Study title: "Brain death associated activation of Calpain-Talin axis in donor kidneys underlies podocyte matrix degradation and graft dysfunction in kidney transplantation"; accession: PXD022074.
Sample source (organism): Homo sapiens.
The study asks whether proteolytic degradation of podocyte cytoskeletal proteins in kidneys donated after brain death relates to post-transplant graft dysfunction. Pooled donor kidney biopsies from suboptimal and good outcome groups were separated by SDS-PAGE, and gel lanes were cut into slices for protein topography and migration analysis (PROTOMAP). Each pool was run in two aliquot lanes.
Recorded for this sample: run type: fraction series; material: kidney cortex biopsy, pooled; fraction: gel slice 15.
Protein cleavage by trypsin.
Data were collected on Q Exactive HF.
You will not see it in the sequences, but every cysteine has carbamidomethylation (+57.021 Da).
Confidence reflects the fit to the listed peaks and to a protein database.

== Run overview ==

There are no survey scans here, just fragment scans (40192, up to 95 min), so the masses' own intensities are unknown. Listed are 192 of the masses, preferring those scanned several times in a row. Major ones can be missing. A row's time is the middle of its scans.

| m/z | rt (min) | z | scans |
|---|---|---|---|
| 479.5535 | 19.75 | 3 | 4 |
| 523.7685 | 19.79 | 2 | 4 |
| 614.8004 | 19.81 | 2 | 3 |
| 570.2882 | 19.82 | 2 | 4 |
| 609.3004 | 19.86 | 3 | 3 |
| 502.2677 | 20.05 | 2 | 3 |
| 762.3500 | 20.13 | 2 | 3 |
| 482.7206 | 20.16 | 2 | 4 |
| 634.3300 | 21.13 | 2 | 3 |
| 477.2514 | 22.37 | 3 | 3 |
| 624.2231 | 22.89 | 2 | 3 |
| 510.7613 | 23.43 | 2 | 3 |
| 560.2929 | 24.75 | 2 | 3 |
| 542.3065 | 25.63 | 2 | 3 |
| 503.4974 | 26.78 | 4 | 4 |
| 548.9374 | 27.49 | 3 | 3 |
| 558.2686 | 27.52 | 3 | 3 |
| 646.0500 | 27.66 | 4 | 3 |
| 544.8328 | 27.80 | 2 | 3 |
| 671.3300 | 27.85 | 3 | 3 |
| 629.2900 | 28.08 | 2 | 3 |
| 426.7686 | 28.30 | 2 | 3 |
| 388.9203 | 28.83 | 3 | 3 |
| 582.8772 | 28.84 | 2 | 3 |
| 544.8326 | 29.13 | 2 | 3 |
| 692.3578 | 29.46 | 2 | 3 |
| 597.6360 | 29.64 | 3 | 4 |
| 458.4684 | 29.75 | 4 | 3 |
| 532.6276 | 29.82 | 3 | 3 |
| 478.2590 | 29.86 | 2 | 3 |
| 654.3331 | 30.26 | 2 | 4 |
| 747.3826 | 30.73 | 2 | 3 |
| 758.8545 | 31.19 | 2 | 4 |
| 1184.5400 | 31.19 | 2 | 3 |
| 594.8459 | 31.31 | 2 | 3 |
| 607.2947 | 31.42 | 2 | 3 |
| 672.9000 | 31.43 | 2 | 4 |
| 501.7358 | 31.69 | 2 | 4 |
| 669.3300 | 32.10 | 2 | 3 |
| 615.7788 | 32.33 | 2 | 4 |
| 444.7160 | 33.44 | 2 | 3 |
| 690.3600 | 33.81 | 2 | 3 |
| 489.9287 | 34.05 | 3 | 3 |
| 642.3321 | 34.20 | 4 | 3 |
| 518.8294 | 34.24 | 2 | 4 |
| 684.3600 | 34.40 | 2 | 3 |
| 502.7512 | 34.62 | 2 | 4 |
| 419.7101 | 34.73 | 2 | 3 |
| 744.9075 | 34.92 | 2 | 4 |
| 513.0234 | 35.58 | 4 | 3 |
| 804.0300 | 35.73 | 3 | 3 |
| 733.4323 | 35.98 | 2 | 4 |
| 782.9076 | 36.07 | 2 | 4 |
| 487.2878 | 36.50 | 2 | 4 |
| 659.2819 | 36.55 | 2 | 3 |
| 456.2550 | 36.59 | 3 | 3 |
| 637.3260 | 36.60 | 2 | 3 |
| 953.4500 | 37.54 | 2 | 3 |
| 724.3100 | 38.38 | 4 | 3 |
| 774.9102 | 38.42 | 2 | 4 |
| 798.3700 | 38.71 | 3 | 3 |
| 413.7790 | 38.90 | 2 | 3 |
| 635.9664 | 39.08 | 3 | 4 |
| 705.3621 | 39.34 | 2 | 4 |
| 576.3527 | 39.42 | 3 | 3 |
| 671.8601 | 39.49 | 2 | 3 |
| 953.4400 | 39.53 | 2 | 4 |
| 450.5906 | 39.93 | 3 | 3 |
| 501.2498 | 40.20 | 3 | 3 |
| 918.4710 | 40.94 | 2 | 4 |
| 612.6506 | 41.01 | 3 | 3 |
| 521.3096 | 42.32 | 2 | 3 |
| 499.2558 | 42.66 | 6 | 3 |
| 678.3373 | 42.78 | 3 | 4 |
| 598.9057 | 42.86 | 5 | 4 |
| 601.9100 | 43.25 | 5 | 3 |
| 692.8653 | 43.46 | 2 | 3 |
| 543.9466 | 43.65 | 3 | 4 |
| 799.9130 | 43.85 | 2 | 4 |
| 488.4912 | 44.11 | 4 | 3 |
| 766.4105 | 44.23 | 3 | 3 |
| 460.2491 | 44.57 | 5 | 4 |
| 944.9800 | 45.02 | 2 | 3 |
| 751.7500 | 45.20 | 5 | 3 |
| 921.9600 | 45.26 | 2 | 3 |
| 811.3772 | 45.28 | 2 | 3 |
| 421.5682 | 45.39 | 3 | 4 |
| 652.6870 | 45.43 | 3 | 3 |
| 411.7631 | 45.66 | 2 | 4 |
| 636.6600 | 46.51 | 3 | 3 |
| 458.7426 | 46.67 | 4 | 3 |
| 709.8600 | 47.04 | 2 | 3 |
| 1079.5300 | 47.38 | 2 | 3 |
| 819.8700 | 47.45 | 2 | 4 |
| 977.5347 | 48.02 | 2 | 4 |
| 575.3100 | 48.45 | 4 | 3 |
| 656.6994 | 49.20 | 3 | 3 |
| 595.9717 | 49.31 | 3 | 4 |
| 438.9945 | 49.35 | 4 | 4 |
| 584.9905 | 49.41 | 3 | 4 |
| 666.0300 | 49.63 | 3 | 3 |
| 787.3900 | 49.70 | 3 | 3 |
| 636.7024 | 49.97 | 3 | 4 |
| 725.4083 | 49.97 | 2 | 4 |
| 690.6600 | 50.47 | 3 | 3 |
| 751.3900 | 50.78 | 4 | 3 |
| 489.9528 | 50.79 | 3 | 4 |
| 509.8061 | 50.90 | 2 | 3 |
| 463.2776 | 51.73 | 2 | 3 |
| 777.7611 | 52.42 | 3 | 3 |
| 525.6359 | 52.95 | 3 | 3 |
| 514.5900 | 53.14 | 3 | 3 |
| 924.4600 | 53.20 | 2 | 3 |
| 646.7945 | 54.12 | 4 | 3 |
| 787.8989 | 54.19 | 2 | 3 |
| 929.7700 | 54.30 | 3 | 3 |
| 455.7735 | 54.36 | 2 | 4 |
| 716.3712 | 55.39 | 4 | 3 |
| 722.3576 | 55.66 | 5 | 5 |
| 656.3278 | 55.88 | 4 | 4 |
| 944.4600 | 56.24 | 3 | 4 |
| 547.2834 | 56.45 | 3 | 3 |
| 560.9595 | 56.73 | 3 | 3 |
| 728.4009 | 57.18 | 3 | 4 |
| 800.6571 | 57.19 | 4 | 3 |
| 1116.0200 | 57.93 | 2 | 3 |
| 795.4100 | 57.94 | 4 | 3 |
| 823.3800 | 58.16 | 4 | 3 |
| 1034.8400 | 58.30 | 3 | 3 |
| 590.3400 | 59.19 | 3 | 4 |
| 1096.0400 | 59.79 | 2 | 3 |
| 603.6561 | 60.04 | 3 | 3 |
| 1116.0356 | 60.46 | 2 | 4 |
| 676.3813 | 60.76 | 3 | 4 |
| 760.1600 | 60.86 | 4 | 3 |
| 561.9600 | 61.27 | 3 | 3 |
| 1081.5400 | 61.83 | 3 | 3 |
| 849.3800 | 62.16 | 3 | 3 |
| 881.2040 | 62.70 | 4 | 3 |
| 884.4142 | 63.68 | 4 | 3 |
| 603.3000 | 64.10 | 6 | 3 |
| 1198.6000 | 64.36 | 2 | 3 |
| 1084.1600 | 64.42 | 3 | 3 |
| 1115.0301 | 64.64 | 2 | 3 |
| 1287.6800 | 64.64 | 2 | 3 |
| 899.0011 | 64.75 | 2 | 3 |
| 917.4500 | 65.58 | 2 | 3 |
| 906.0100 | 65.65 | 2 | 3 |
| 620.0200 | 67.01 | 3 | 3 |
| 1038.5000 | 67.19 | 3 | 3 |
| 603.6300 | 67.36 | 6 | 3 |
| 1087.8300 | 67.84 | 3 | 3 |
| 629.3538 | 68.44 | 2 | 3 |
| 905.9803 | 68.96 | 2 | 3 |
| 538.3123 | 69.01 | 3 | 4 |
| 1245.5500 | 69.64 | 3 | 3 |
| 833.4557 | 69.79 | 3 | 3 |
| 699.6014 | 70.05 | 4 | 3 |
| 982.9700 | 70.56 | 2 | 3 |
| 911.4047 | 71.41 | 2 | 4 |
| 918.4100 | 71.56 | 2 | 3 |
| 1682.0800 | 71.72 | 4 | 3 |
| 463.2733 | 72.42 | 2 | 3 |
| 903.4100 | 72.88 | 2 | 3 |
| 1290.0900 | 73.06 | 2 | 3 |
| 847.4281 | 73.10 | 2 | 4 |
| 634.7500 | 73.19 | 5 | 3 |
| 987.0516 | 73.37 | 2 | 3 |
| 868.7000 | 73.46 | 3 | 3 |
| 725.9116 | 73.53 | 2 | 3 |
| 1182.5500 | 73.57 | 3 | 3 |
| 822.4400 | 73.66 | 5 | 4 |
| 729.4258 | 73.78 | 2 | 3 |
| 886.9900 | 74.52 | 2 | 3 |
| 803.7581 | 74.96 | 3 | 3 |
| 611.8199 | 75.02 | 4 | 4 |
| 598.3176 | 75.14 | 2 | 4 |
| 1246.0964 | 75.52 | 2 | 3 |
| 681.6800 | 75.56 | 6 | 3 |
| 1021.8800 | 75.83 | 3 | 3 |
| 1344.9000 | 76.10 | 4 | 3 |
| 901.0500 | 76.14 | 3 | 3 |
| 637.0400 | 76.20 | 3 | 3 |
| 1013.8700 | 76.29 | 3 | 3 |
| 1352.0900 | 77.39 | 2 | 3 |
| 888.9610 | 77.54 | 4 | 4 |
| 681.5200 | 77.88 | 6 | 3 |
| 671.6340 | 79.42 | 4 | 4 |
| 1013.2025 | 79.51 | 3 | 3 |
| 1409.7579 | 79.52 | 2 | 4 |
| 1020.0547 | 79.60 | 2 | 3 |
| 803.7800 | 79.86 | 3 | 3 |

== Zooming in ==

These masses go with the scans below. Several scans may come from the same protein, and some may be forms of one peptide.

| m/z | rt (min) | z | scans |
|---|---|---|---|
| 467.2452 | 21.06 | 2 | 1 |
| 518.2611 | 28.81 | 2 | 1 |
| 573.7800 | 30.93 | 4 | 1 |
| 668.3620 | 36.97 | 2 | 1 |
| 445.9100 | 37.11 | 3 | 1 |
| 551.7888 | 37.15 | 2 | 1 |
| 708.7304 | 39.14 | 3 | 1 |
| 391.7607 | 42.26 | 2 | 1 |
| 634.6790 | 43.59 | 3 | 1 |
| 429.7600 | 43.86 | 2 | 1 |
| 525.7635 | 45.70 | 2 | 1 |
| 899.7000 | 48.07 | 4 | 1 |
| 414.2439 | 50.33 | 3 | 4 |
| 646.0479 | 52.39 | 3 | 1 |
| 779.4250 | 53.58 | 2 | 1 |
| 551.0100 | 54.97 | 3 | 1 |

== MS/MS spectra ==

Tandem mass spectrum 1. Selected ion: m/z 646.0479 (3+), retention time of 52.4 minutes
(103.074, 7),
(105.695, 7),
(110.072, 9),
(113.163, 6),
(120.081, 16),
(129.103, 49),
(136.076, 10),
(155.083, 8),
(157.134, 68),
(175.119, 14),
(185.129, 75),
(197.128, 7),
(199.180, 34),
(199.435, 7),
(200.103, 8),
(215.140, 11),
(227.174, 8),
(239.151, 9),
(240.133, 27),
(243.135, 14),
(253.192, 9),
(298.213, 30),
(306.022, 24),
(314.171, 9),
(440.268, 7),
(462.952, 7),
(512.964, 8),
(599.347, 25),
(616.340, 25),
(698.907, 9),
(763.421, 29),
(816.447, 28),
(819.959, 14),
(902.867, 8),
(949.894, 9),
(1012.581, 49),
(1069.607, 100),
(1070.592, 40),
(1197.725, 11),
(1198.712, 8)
Ranking:
1) ALLLEAQKGPVSLQEAIR (prob. 99%)
From: Mitochondrial potassium channel (CCDC51, Q96ER9)
Matched peaks: y1 +R = 175.119 | y5 = 616.340 | y7 +SL = 816.447 | y9 +PV = 1012.581 | y10 +G = 1069.607 | y11(2+) +K = 599.347 | y13(2+) +AQ = 698.907 | y14(2+) +E = 763.421 | y15(2+) +L = 819.959 | b2 +AL = 185.129 | b3 +L = 298.213 | a2 = 157.134 | int GP = 155.083 | int PV = 197.128 | int LL-CO = 199.180 | int AQ = 200.103 | int LE-CO = 215.140 | int LL = 227.174 | int LE = 243.135 | int LEA = 314.171

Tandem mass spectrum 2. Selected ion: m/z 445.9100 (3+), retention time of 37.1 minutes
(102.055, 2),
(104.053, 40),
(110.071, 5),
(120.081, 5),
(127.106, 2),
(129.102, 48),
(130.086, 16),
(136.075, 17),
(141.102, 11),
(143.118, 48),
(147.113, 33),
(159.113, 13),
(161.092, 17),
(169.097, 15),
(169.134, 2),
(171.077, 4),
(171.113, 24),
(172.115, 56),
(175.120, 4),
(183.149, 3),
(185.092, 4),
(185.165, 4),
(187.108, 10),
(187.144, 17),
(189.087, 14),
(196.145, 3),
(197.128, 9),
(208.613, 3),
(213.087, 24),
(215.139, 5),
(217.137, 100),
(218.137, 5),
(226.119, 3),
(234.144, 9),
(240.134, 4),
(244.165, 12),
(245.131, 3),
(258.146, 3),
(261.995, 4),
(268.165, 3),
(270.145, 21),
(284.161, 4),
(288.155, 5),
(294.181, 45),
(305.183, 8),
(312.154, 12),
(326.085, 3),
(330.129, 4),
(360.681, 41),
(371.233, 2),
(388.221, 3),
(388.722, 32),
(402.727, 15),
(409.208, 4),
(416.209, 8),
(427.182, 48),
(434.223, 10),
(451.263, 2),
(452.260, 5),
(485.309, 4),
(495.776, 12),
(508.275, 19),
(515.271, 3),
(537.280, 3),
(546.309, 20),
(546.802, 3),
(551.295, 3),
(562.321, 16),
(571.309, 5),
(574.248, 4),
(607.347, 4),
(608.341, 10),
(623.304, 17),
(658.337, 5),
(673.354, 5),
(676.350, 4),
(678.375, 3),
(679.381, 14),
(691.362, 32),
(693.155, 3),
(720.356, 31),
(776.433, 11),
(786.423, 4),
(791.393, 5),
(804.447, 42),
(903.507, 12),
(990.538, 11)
Ranking:
1) MITSVLEKEASK (prob. 99%)
From: Peroxisomal bifunctional enzyme (EHHADH, Q08426)
Matched peaks: y1 +K = 147.113 | y2 +S = 234.144 | y3 +A = 305.183 | y4 +E = 434.223 | y5 +K = 562.321 | y6 +E = 691.362 | y7 +L = 804.447 | y7(2+) = 402.727 | y8 +V = 903.507 | y8(2+) = 452.260 | y9 +S = 990.538 | y9(2+) = 495.776 | y10(2+) +T = 546.309 | b2 +MI = 245.131 | y1-H2O = 129.102 | y1-NH3 = 130.086 | y3-NH3 = 288.155 | y4-H2O = 416.209 | y4-H2O(2+) = 208.613 | y6-H2O = 673.354 | y7-H2O = 786.423 | a2 = 217.137 | E immonium = 102.055 | M immonium = 104.053
Likely interfering peptide: VAPDVDFK, 2+, precursor 445.73. Ions: b2 = 171.113 | b3 = 268.165 | y2 = 294.181 | y3 = 409.208 | y4 = 508.275 | y5 = 623.304 | y6 = 720.356 | y7 = 791.393

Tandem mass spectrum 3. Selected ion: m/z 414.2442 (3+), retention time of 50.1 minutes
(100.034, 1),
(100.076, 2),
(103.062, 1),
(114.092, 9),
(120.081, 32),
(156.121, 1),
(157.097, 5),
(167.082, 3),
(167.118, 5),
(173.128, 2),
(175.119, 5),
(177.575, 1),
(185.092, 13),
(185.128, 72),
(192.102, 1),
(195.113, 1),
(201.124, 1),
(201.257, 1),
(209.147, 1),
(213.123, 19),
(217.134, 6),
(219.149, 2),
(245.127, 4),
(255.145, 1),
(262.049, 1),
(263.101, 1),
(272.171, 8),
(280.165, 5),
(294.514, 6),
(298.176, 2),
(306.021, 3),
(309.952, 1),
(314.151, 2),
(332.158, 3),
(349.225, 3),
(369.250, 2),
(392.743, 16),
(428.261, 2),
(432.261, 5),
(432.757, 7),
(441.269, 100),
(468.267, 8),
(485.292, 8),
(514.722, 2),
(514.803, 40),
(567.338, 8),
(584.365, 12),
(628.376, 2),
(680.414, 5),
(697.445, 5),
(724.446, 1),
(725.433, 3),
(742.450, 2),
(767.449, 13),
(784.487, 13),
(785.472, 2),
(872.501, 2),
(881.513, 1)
Ranking:
1) VTIRASRGQPR (prob. 90%)
From: Pogo transposable element with ZNF domain (POGZ, Q7Z3K3)
Matched peaks: y1 +R = 175.119 | y2 +P = 272.171 | b2 +VT = 201.124 | b6 = 628.376 | b7 +R = 784.487 | b7(2+) = 392.743 | y2-NH3 = 255.145 | y3-NH3(2+) = 192.102 | b7-NH3 = 767.449 | a2 = 173.128

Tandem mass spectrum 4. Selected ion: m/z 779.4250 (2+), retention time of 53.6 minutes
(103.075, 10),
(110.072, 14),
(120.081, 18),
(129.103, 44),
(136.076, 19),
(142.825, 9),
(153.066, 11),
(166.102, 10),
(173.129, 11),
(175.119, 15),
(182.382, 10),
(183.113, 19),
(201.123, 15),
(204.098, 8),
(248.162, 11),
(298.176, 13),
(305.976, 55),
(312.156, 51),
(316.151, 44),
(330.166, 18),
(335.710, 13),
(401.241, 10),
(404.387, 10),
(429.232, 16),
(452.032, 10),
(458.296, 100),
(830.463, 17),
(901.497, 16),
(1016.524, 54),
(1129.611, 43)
Ranking:
1) ISEVLDAGTVDPLTK (prob. 99%)
From: Serpin B8 (SERPINB8, P50452)
Matched peaks: y2 +TK = 248.162 | y4 +PL = 458.296 | y8 = 830.463 | y9 +A = 901.497 | y10 +D = 1016.524 | y11 +L = 1129.611 | b2 +IS = 201.123 | b3 +E = 330.166 | b4 +V = 429.232 | y1-H2O = 129.103 | b2-H2O = 183.113 | b3-H2O = 312.156 | a2 = 173.129 | a4 = 401.241 | int SEV = 316.151

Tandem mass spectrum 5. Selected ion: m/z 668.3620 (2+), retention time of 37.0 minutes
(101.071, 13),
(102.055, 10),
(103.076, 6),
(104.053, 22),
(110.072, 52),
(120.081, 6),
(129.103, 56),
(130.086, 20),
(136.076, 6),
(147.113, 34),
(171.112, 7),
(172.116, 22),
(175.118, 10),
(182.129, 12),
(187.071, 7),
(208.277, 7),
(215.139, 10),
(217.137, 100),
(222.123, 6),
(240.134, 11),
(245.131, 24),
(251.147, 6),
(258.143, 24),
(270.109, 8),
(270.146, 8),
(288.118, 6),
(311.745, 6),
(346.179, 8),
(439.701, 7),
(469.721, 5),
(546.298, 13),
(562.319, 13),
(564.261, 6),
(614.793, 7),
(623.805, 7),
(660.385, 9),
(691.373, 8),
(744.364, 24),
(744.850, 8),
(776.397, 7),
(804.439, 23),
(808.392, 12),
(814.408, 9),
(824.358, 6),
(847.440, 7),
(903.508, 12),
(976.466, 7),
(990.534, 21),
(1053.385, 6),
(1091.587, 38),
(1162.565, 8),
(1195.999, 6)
Same neutral mass as scan 2, in a different charge state and at about the same time. Shared peaks include scan 2's b2, y1, y5, y6, y7, y8, y9 and y10(2+).
Ranking:
1) MITSVLEKEASK (prob. 99%)
From: Peroxisomal bifunctional enzyme (EHHADH, Q08426)
Matched peaks: y1 +K = 147.113 | y5 = 562.319 | y6 +E = 691.373 | y7 +L = 804.439 | y8 +V = 903.508 | y9 +S = 990.534 | y10 +T = 1091.587 | y10(2+) = 546.298 | b2 +MI = 245.131 | b3 +T = 346.179 | y1-H2O = 129.103 | y1-NH3 = 130.086 | a2 = 217.137 | int IT = 215.139 | int EK-H2O = 240.134 | int EK = 258.143 | int EAS-H2O = 270.109 | int EAS = 288.118 | E immonium = 102.055 | M immonium = 104.053

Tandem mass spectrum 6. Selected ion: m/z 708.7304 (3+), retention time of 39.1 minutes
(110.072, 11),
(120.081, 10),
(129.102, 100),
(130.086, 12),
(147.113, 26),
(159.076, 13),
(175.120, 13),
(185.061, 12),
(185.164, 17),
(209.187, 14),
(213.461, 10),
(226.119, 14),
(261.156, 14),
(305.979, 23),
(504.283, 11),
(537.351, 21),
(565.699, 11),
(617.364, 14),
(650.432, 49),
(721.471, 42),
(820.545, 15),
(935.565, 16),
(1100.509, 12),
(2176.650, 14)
Ranking:
1) ARIPVIAVDSDKNQLATANK (prob. 90%)
From: Peroxisomal bifunctional enzyme (EHHADH, Q08426)
Matched peaks: y1 +K = 147.113 | y2 +N = 261.156 | y5 +ATA = 504.283 | y6 +L = 617.364 | b5 = 537.351 | b6 +I = 650.432 | b7 +A = 721.471 | b8 +V = 820.545 | b9 +D = 935.565 | y1-H2O = 129.102 | y1-NH3 = 130.086

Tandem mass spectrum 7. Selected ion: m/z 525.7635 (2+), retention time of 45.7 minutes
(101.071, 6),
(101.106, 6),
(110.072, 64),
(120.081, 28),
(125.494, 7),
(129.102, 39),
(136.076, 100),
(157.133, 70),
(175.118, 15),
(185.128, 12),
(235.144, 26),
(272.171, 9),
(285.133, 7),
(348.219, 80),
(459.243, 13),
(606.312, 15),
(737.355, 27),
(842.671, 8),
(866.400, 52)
Ranking:
1) AIEMFHFR (prob. 99%)
From: Acyl-coenzyme A thioesterase 11 (ACOT11, Q8WXI4)
Matched peaks: y1 +R = 175.118 | y3 +HF = 459.243 | y4 +F = 606.312 | y5 +M = 737.355 | y6 +E = 866.400 | b2 +AI = 185.128 | a2 = 157.133 | int FH = 285.133 | H immonium = 110.072 | F immonium = 120.081

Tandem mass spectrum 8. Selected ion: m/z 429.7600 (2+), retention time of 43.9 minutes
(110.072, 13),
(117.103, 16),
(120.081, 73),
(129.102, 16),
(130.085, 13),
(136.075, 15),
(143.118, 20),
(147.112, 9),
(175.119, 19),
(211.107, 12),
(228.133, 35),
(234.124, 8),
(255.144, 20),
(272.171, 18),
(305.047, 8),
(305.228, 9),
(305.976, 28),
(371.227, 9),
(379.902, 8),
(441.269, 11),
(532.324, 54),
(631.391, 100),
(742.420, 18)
Ranking:
1) VQVFLPR (prob. 75%)
From: Serpin B8 (SERPINB8, P50452), if the peptide is right
Matched peaks: y1 +R = 175.119 | y2 +P = 272.171 | y4 +FL = 532.324 | y5 +V = 631.391 | b2 +VQ = 228.133 | y2-NH3 = 255.144 | y6-NH3 = 742.420 | b2-NH3 = 211.107 | F immonium = 120.081

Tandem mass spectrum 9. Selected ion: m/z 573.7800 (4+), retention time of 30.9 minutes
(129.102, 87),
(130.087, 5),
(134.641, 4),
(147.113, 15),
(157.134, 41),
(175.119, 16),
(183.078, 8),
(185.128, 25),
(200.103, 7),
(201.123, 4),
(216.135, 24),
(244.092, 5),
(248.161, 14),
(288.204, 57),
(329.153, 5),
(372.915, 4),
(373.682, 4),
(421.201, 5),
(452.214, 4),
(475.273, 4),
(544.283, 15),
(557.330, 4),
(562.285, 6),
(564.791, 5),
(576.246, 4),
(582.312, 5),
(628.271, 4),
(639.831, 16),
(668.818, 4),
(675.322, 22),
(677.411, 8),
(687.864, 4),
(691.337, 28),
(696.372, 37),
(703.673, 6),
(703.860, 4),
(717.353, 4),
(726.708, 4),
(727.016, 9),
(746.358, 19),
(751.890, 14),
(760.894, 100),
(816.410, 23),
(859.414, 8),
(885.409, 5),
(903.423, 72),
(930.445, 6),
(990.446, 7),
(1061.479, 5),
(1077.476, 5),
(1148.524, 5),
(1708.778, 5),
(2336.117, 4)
Ranking: unknown

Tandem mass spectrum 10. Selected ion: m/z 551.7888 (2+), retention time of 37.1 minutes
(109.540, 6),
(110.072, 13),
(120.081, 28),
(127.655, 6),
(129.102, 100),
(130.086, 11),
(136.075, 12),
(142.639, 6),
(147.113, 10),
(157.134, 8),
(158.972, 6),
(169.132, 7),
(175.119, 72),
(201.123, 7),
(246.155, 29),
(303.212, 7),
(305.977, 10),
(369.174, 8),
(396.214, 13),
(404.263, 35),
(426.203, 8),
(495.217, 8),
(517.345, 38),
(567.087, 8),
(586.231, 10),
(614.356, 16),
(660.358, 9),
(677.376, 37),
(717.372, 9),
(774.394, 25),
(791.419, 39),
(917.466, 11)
Ranking:
1) [-17.0265]-QSLNCLTKR (prob. 99%)
From: Glutathione S-transferase LANCL1 (LANCL1, O43813)
Matched peaks: y1 +R = 175.119 | y2 +K = 303.212 | y3 +T = 404.263 | y4 +L = 517.345 | y5 +C = 677.376 | y6 +N = 791.419 | y6(2+) = 396.214 | b4 = 426.203 | b5 +C = 586.231 | y5-NH3 = 660.358 | y6-NH3 = 774.394 | int SL = 201.123

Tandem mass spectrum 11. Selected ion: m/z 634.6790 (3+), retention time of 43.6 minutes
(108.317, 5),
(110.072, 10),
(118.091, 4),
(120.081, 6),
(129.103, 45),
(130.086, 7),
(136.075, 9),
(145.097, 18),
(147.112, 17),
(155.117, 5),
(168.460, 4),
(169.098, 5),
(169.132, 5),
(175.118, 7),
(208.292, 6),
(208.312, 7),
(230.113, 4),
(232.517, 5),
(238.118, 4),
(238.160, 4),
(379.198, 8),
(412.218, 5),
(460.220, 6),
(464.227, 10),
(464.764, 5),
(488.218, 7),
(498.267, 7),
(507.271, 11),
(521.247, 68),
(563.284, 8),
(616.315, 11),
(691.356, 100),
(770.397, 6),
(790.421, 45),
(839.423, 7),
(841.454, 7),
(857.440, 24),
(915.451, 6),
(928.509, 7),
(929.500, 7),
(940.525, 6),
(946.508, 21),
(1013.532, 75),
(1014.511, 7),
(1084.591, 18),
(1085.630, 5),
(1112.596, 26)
Ranking:
1) TASARPVSSVGVVGLGTMGR (prob. 90%)
From: Peroxisomal bifunctional enzyme (EHHADH, Q08426)
Matched peaks: y1 +R = 175.118 | y4 +TMG = 464.227 | y5 +G = 521.247 | y7 +GL = 691.356 | y8 +V = 790.421 | y10 +GV = 946.508 | b9 = 857.440 | b11 +VG = 1013.532 | b11(2+) = 507.271 | b12 +V = 1112.596 | y6-H2O = 616.315 | y10-H2O = 928.509 | b9-H2O = 839.423 | b11-H2O(2+) = 498.267 | a2 = 145.097 | int ASA = 230.113

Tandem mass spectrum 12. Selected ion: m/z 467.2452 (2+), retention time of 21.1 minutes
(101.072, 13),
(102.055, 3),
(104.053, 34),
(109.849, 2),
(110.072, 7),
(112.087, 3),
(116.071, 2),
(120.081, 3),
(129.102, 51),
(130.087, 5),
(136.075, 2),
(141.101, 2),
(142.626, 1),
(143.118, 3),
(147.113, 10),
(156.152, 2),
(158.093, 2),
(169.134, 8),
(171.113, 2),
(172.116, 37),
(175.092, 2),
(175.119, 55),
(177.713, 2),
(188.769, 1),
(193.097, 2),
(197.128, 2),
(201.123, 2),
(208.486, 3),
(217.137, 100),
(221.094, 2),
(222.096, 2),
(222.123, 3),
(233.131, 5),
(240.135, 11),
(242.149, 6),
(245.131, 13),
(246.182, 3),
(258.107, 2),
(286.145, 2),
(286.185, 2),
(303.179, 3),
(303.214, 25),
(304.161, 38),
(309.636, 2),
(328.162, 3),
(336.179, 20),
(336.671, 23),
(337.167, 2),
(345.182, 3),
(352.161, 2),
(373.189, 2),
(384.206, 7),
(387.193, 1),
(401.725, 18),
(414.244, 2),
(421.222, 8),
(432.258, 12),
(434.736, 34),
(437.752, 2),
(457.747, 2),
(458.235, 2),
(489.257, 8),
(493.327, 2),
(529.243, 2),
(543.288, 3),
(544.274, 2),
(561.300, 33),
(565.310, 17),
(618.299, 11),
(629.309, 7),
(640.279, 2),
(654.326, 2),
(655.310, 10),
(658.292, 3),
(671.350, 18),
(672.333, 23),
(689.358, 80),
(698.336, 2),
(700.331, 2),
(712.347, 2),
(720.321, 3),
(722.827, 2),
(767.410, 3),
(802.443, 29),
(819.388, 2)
Ranking:
1) MLQEEKR (prob. 99%)
From: Mitochondrial potassium channel (CCDC51, Q96ER9)
Matched peaks: y1 +R = 175.119 | y2 +K = 303.214 | y3 +E = 432.258 | y4 +E = 561.300 | y5 +Q = 689.358 | y5(2+) = 345.182 | y6 +L = 802.443 | y6(2+) = 401.725 | b2 +ML = 245.131 | b3 +Q = 373.189 | y1-NH3 = 158.093 | y2-NH3 = 286.185 | y3-H2O = 414.244 | y4-H2O = 543.288 | y4-NH3 = 544.274 | y5-H2O = 671.350 | y5-NH3 = 672.333 | y5-H2O(2+) = 336.179 | y5-NH3(2+) = 336.671 | a2 = 217.137 | p-H2O(2+) = 458.235 | int LQ = 242.149 | int QE = 258.107 | Q immonium = 101.072 | E immonium = 102.055 | M immonium = 104.053 | R-NH3 immonium = 112.087

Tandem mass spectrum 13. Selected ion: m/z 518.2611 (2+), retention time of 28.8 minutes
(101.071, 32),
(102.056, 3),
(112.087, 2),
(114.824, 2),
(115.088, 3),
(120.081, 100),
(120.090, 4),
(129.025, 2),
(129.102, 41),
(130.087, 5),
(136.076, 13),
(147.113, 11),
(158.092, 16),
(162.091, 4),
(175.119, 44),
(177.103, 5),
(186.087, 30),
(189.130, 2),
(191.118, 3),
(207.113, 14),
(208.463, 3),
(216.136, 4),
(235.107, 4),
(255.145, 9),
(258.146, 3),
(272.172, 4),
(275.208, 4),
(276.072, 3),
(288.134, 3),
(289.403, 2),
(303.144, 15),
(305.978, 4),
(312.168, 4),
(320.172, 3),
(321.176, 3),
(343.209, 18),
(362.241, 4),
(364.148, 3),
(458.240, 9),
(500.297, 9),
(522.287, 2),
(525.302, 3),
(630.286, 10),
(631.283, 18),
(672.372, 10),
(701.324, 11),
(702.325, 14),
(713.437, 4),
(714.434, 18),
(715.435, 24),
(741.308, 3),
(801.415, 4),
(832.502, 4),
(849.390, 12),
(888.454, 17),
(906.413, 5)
Ranking:
1) FSEFYSKK (prob. 99%)
From: Ubiquitin-like domain-containing CTD phosphatase 1 (UBLCP1, Q8WVY7)
Matched peaks: y1 +K = 147.113 | y2 +K = 275.208 | y3 +S = 362.241 | y4 +Y = 525.302 | y5 +F = 672.372 | y6 +E = 801.415 | y7 +S = 888.454 | b2 +FS = 235.107 | b3 +E = 364.148 | y1-H2O = 129.102 | y1-NH3 = 130.087 | a2 = 207.113 | E immonium = 102.056 | F immonium = 120.081 | Y immonium = 136.076

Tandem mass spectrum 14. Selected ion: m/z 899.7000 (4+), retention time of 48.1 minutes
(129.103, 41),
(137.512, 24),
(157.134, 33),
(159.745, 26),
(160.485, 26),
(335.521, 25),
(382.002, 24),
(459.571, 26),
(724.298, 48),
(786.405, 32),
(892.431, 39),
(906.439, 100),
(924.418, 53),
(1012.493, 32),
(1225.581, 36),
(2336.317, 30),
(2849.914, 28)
Ranking:
1) IAEDDGKPRPAFSNALEPDFKATSITVTGSGSCR with an M+1 precursor (prob. 60%)
From: Dystroglycan 1 (DAG1, Q14118), if the peptide is right
Matched peaks: y7 = 724.298 | y9 +TV = 924.418 | y12 +TSI = 1225.581 | y15(2+) +FKA = 786.405 | y17(2+) +PD = 892.431 | b17(2+) = 906.439 | b19(2+) +PD = 1012.493 | a2 = 157.134

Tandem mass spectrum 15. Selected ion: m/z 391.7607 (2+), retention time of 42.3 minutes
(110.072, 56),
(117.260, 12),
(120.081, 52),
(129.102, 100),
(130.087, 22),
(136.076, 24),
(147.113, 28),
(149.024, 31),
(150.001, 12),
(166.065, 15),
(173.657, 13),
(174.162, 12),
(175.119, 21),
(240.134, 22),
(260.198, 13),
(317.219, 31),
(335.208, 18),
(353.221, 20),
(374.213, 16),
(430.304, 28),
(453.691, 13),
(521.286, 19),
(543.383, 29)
Ranking:
1) [-17.0265]-QKLLGLK (prob. 99%)
From: Ubiquitin-like domain-containing CTD phosphatase 1 (UBLCP1, Q8WVY7)
Matched peaks: y1 +K = 147.113 | y2 +L = 260.198 | y3 +G = 317.219 | y4 +L = 430.304 | y5 +L = 543.383 | b2 +[-17.0265]-QK = 240.134 | b3 +L = 353.221 | y1-H2O = 129.102 | y1-NH3 = 130.087 | b3-H2O = 335.208

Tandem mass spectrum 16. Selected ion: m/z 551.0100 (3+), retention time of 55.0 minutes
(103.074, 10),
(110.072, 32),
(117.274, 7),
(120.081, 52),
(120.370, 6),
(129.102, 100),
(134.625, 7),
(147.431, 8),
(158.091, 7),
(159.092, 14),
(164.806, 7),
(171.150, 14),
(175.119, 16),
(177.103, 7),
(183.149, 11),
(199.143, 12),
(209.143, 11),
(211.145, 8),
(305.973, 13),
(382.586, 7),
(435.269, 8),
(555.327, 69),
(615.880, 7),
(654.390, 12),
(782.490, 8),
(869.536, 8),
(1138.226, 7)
Ranking:
1) RGLIDVKPLGVIWGK (prob. 60%)
From: Ubiquitin-like domain-containing CTD phosphatase 1 (UBLCP1, Q8WVY7), if the peptide is right
Matched peaks: y8 = 869.536 | y8(2+) = 435.269 | b5 = 555.327 | b6 +V = 654.390 | b7 +K = 782.490 | y1-H2O = 129.102 | W immonium = 159.092

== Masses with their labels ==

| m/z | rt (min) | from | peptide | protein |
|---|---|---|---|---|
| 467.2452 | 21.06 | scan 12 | MLQEEKR | CCDC51 |
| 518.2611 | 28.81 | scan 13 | FSEFYSKK | UBLCP1 |
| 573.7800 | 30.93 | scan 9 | unknown | - |
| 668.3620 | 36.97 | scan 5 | MITSVLEKEASK | EHHADH |
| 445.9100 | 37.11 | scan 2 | MITSVLEKEASK | EHHADH |
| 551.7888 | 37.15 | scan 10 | [-17.0265]-QSLNCLTKR | LANCL1 |
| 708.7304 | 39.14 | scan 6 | ARIPVIAVDSDKNQLATANK | EHHADH |
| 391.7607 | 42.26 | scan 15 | [-17.0265]-QKLLGLK | UBLCP1 |
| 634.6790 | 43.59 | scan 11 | TASARPVSSVGVVGLGTMGR | EHHADH |
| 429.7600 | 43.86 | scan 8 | VQVFLPR (uncertain) | SERPINB8, if the peptide is right |
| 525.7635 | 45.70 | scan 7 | AIEMFHFR | ACOT11 |
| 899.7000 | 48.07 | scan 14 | IAEDDGKPRPAFSNALEPDFKATSITVTGSGSCR with an M+1 precursor (uncertain) | DAG1, if the peptide is right |
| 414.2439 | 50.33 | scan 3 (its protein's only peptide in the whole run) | VTIRASRGQPR | POGZ (rests on one peptide) |
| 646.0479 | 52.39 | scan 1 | ALLLEAQKGPVSLQEAIR | CCDC51 |
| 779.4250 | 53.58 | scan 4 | ISEVLDAGTVDPLTK | SERPINB8 |
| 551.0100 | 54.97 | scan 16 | RGLIDVKPLGVIWGK (uncertain) | UBLCP1, if the peptide is right |

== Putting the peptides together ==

- Scans 1 and 12: 2 peptides of Mitochondrial potassium channel (CCDC51, Q96ER9). These scans cover residues 157-163 and 232-249 of its 411 residues.
- Scans 2, 5, 6 and 11: 3 peptides of Peroxisomal bifunctional enzyme (EHHADH, Q08426). These scans cover residues 291-310 and 319-350 of its 723 residues.
- Scans 13 and 15: 2 peptides of Ubiquitin-like domain-containing CTD phosphatase 1 (UBLCP1, Q8WVY7). These scans cover residues 43-49 and 239-246 of its 318 residues. Scan 16 may belong here too.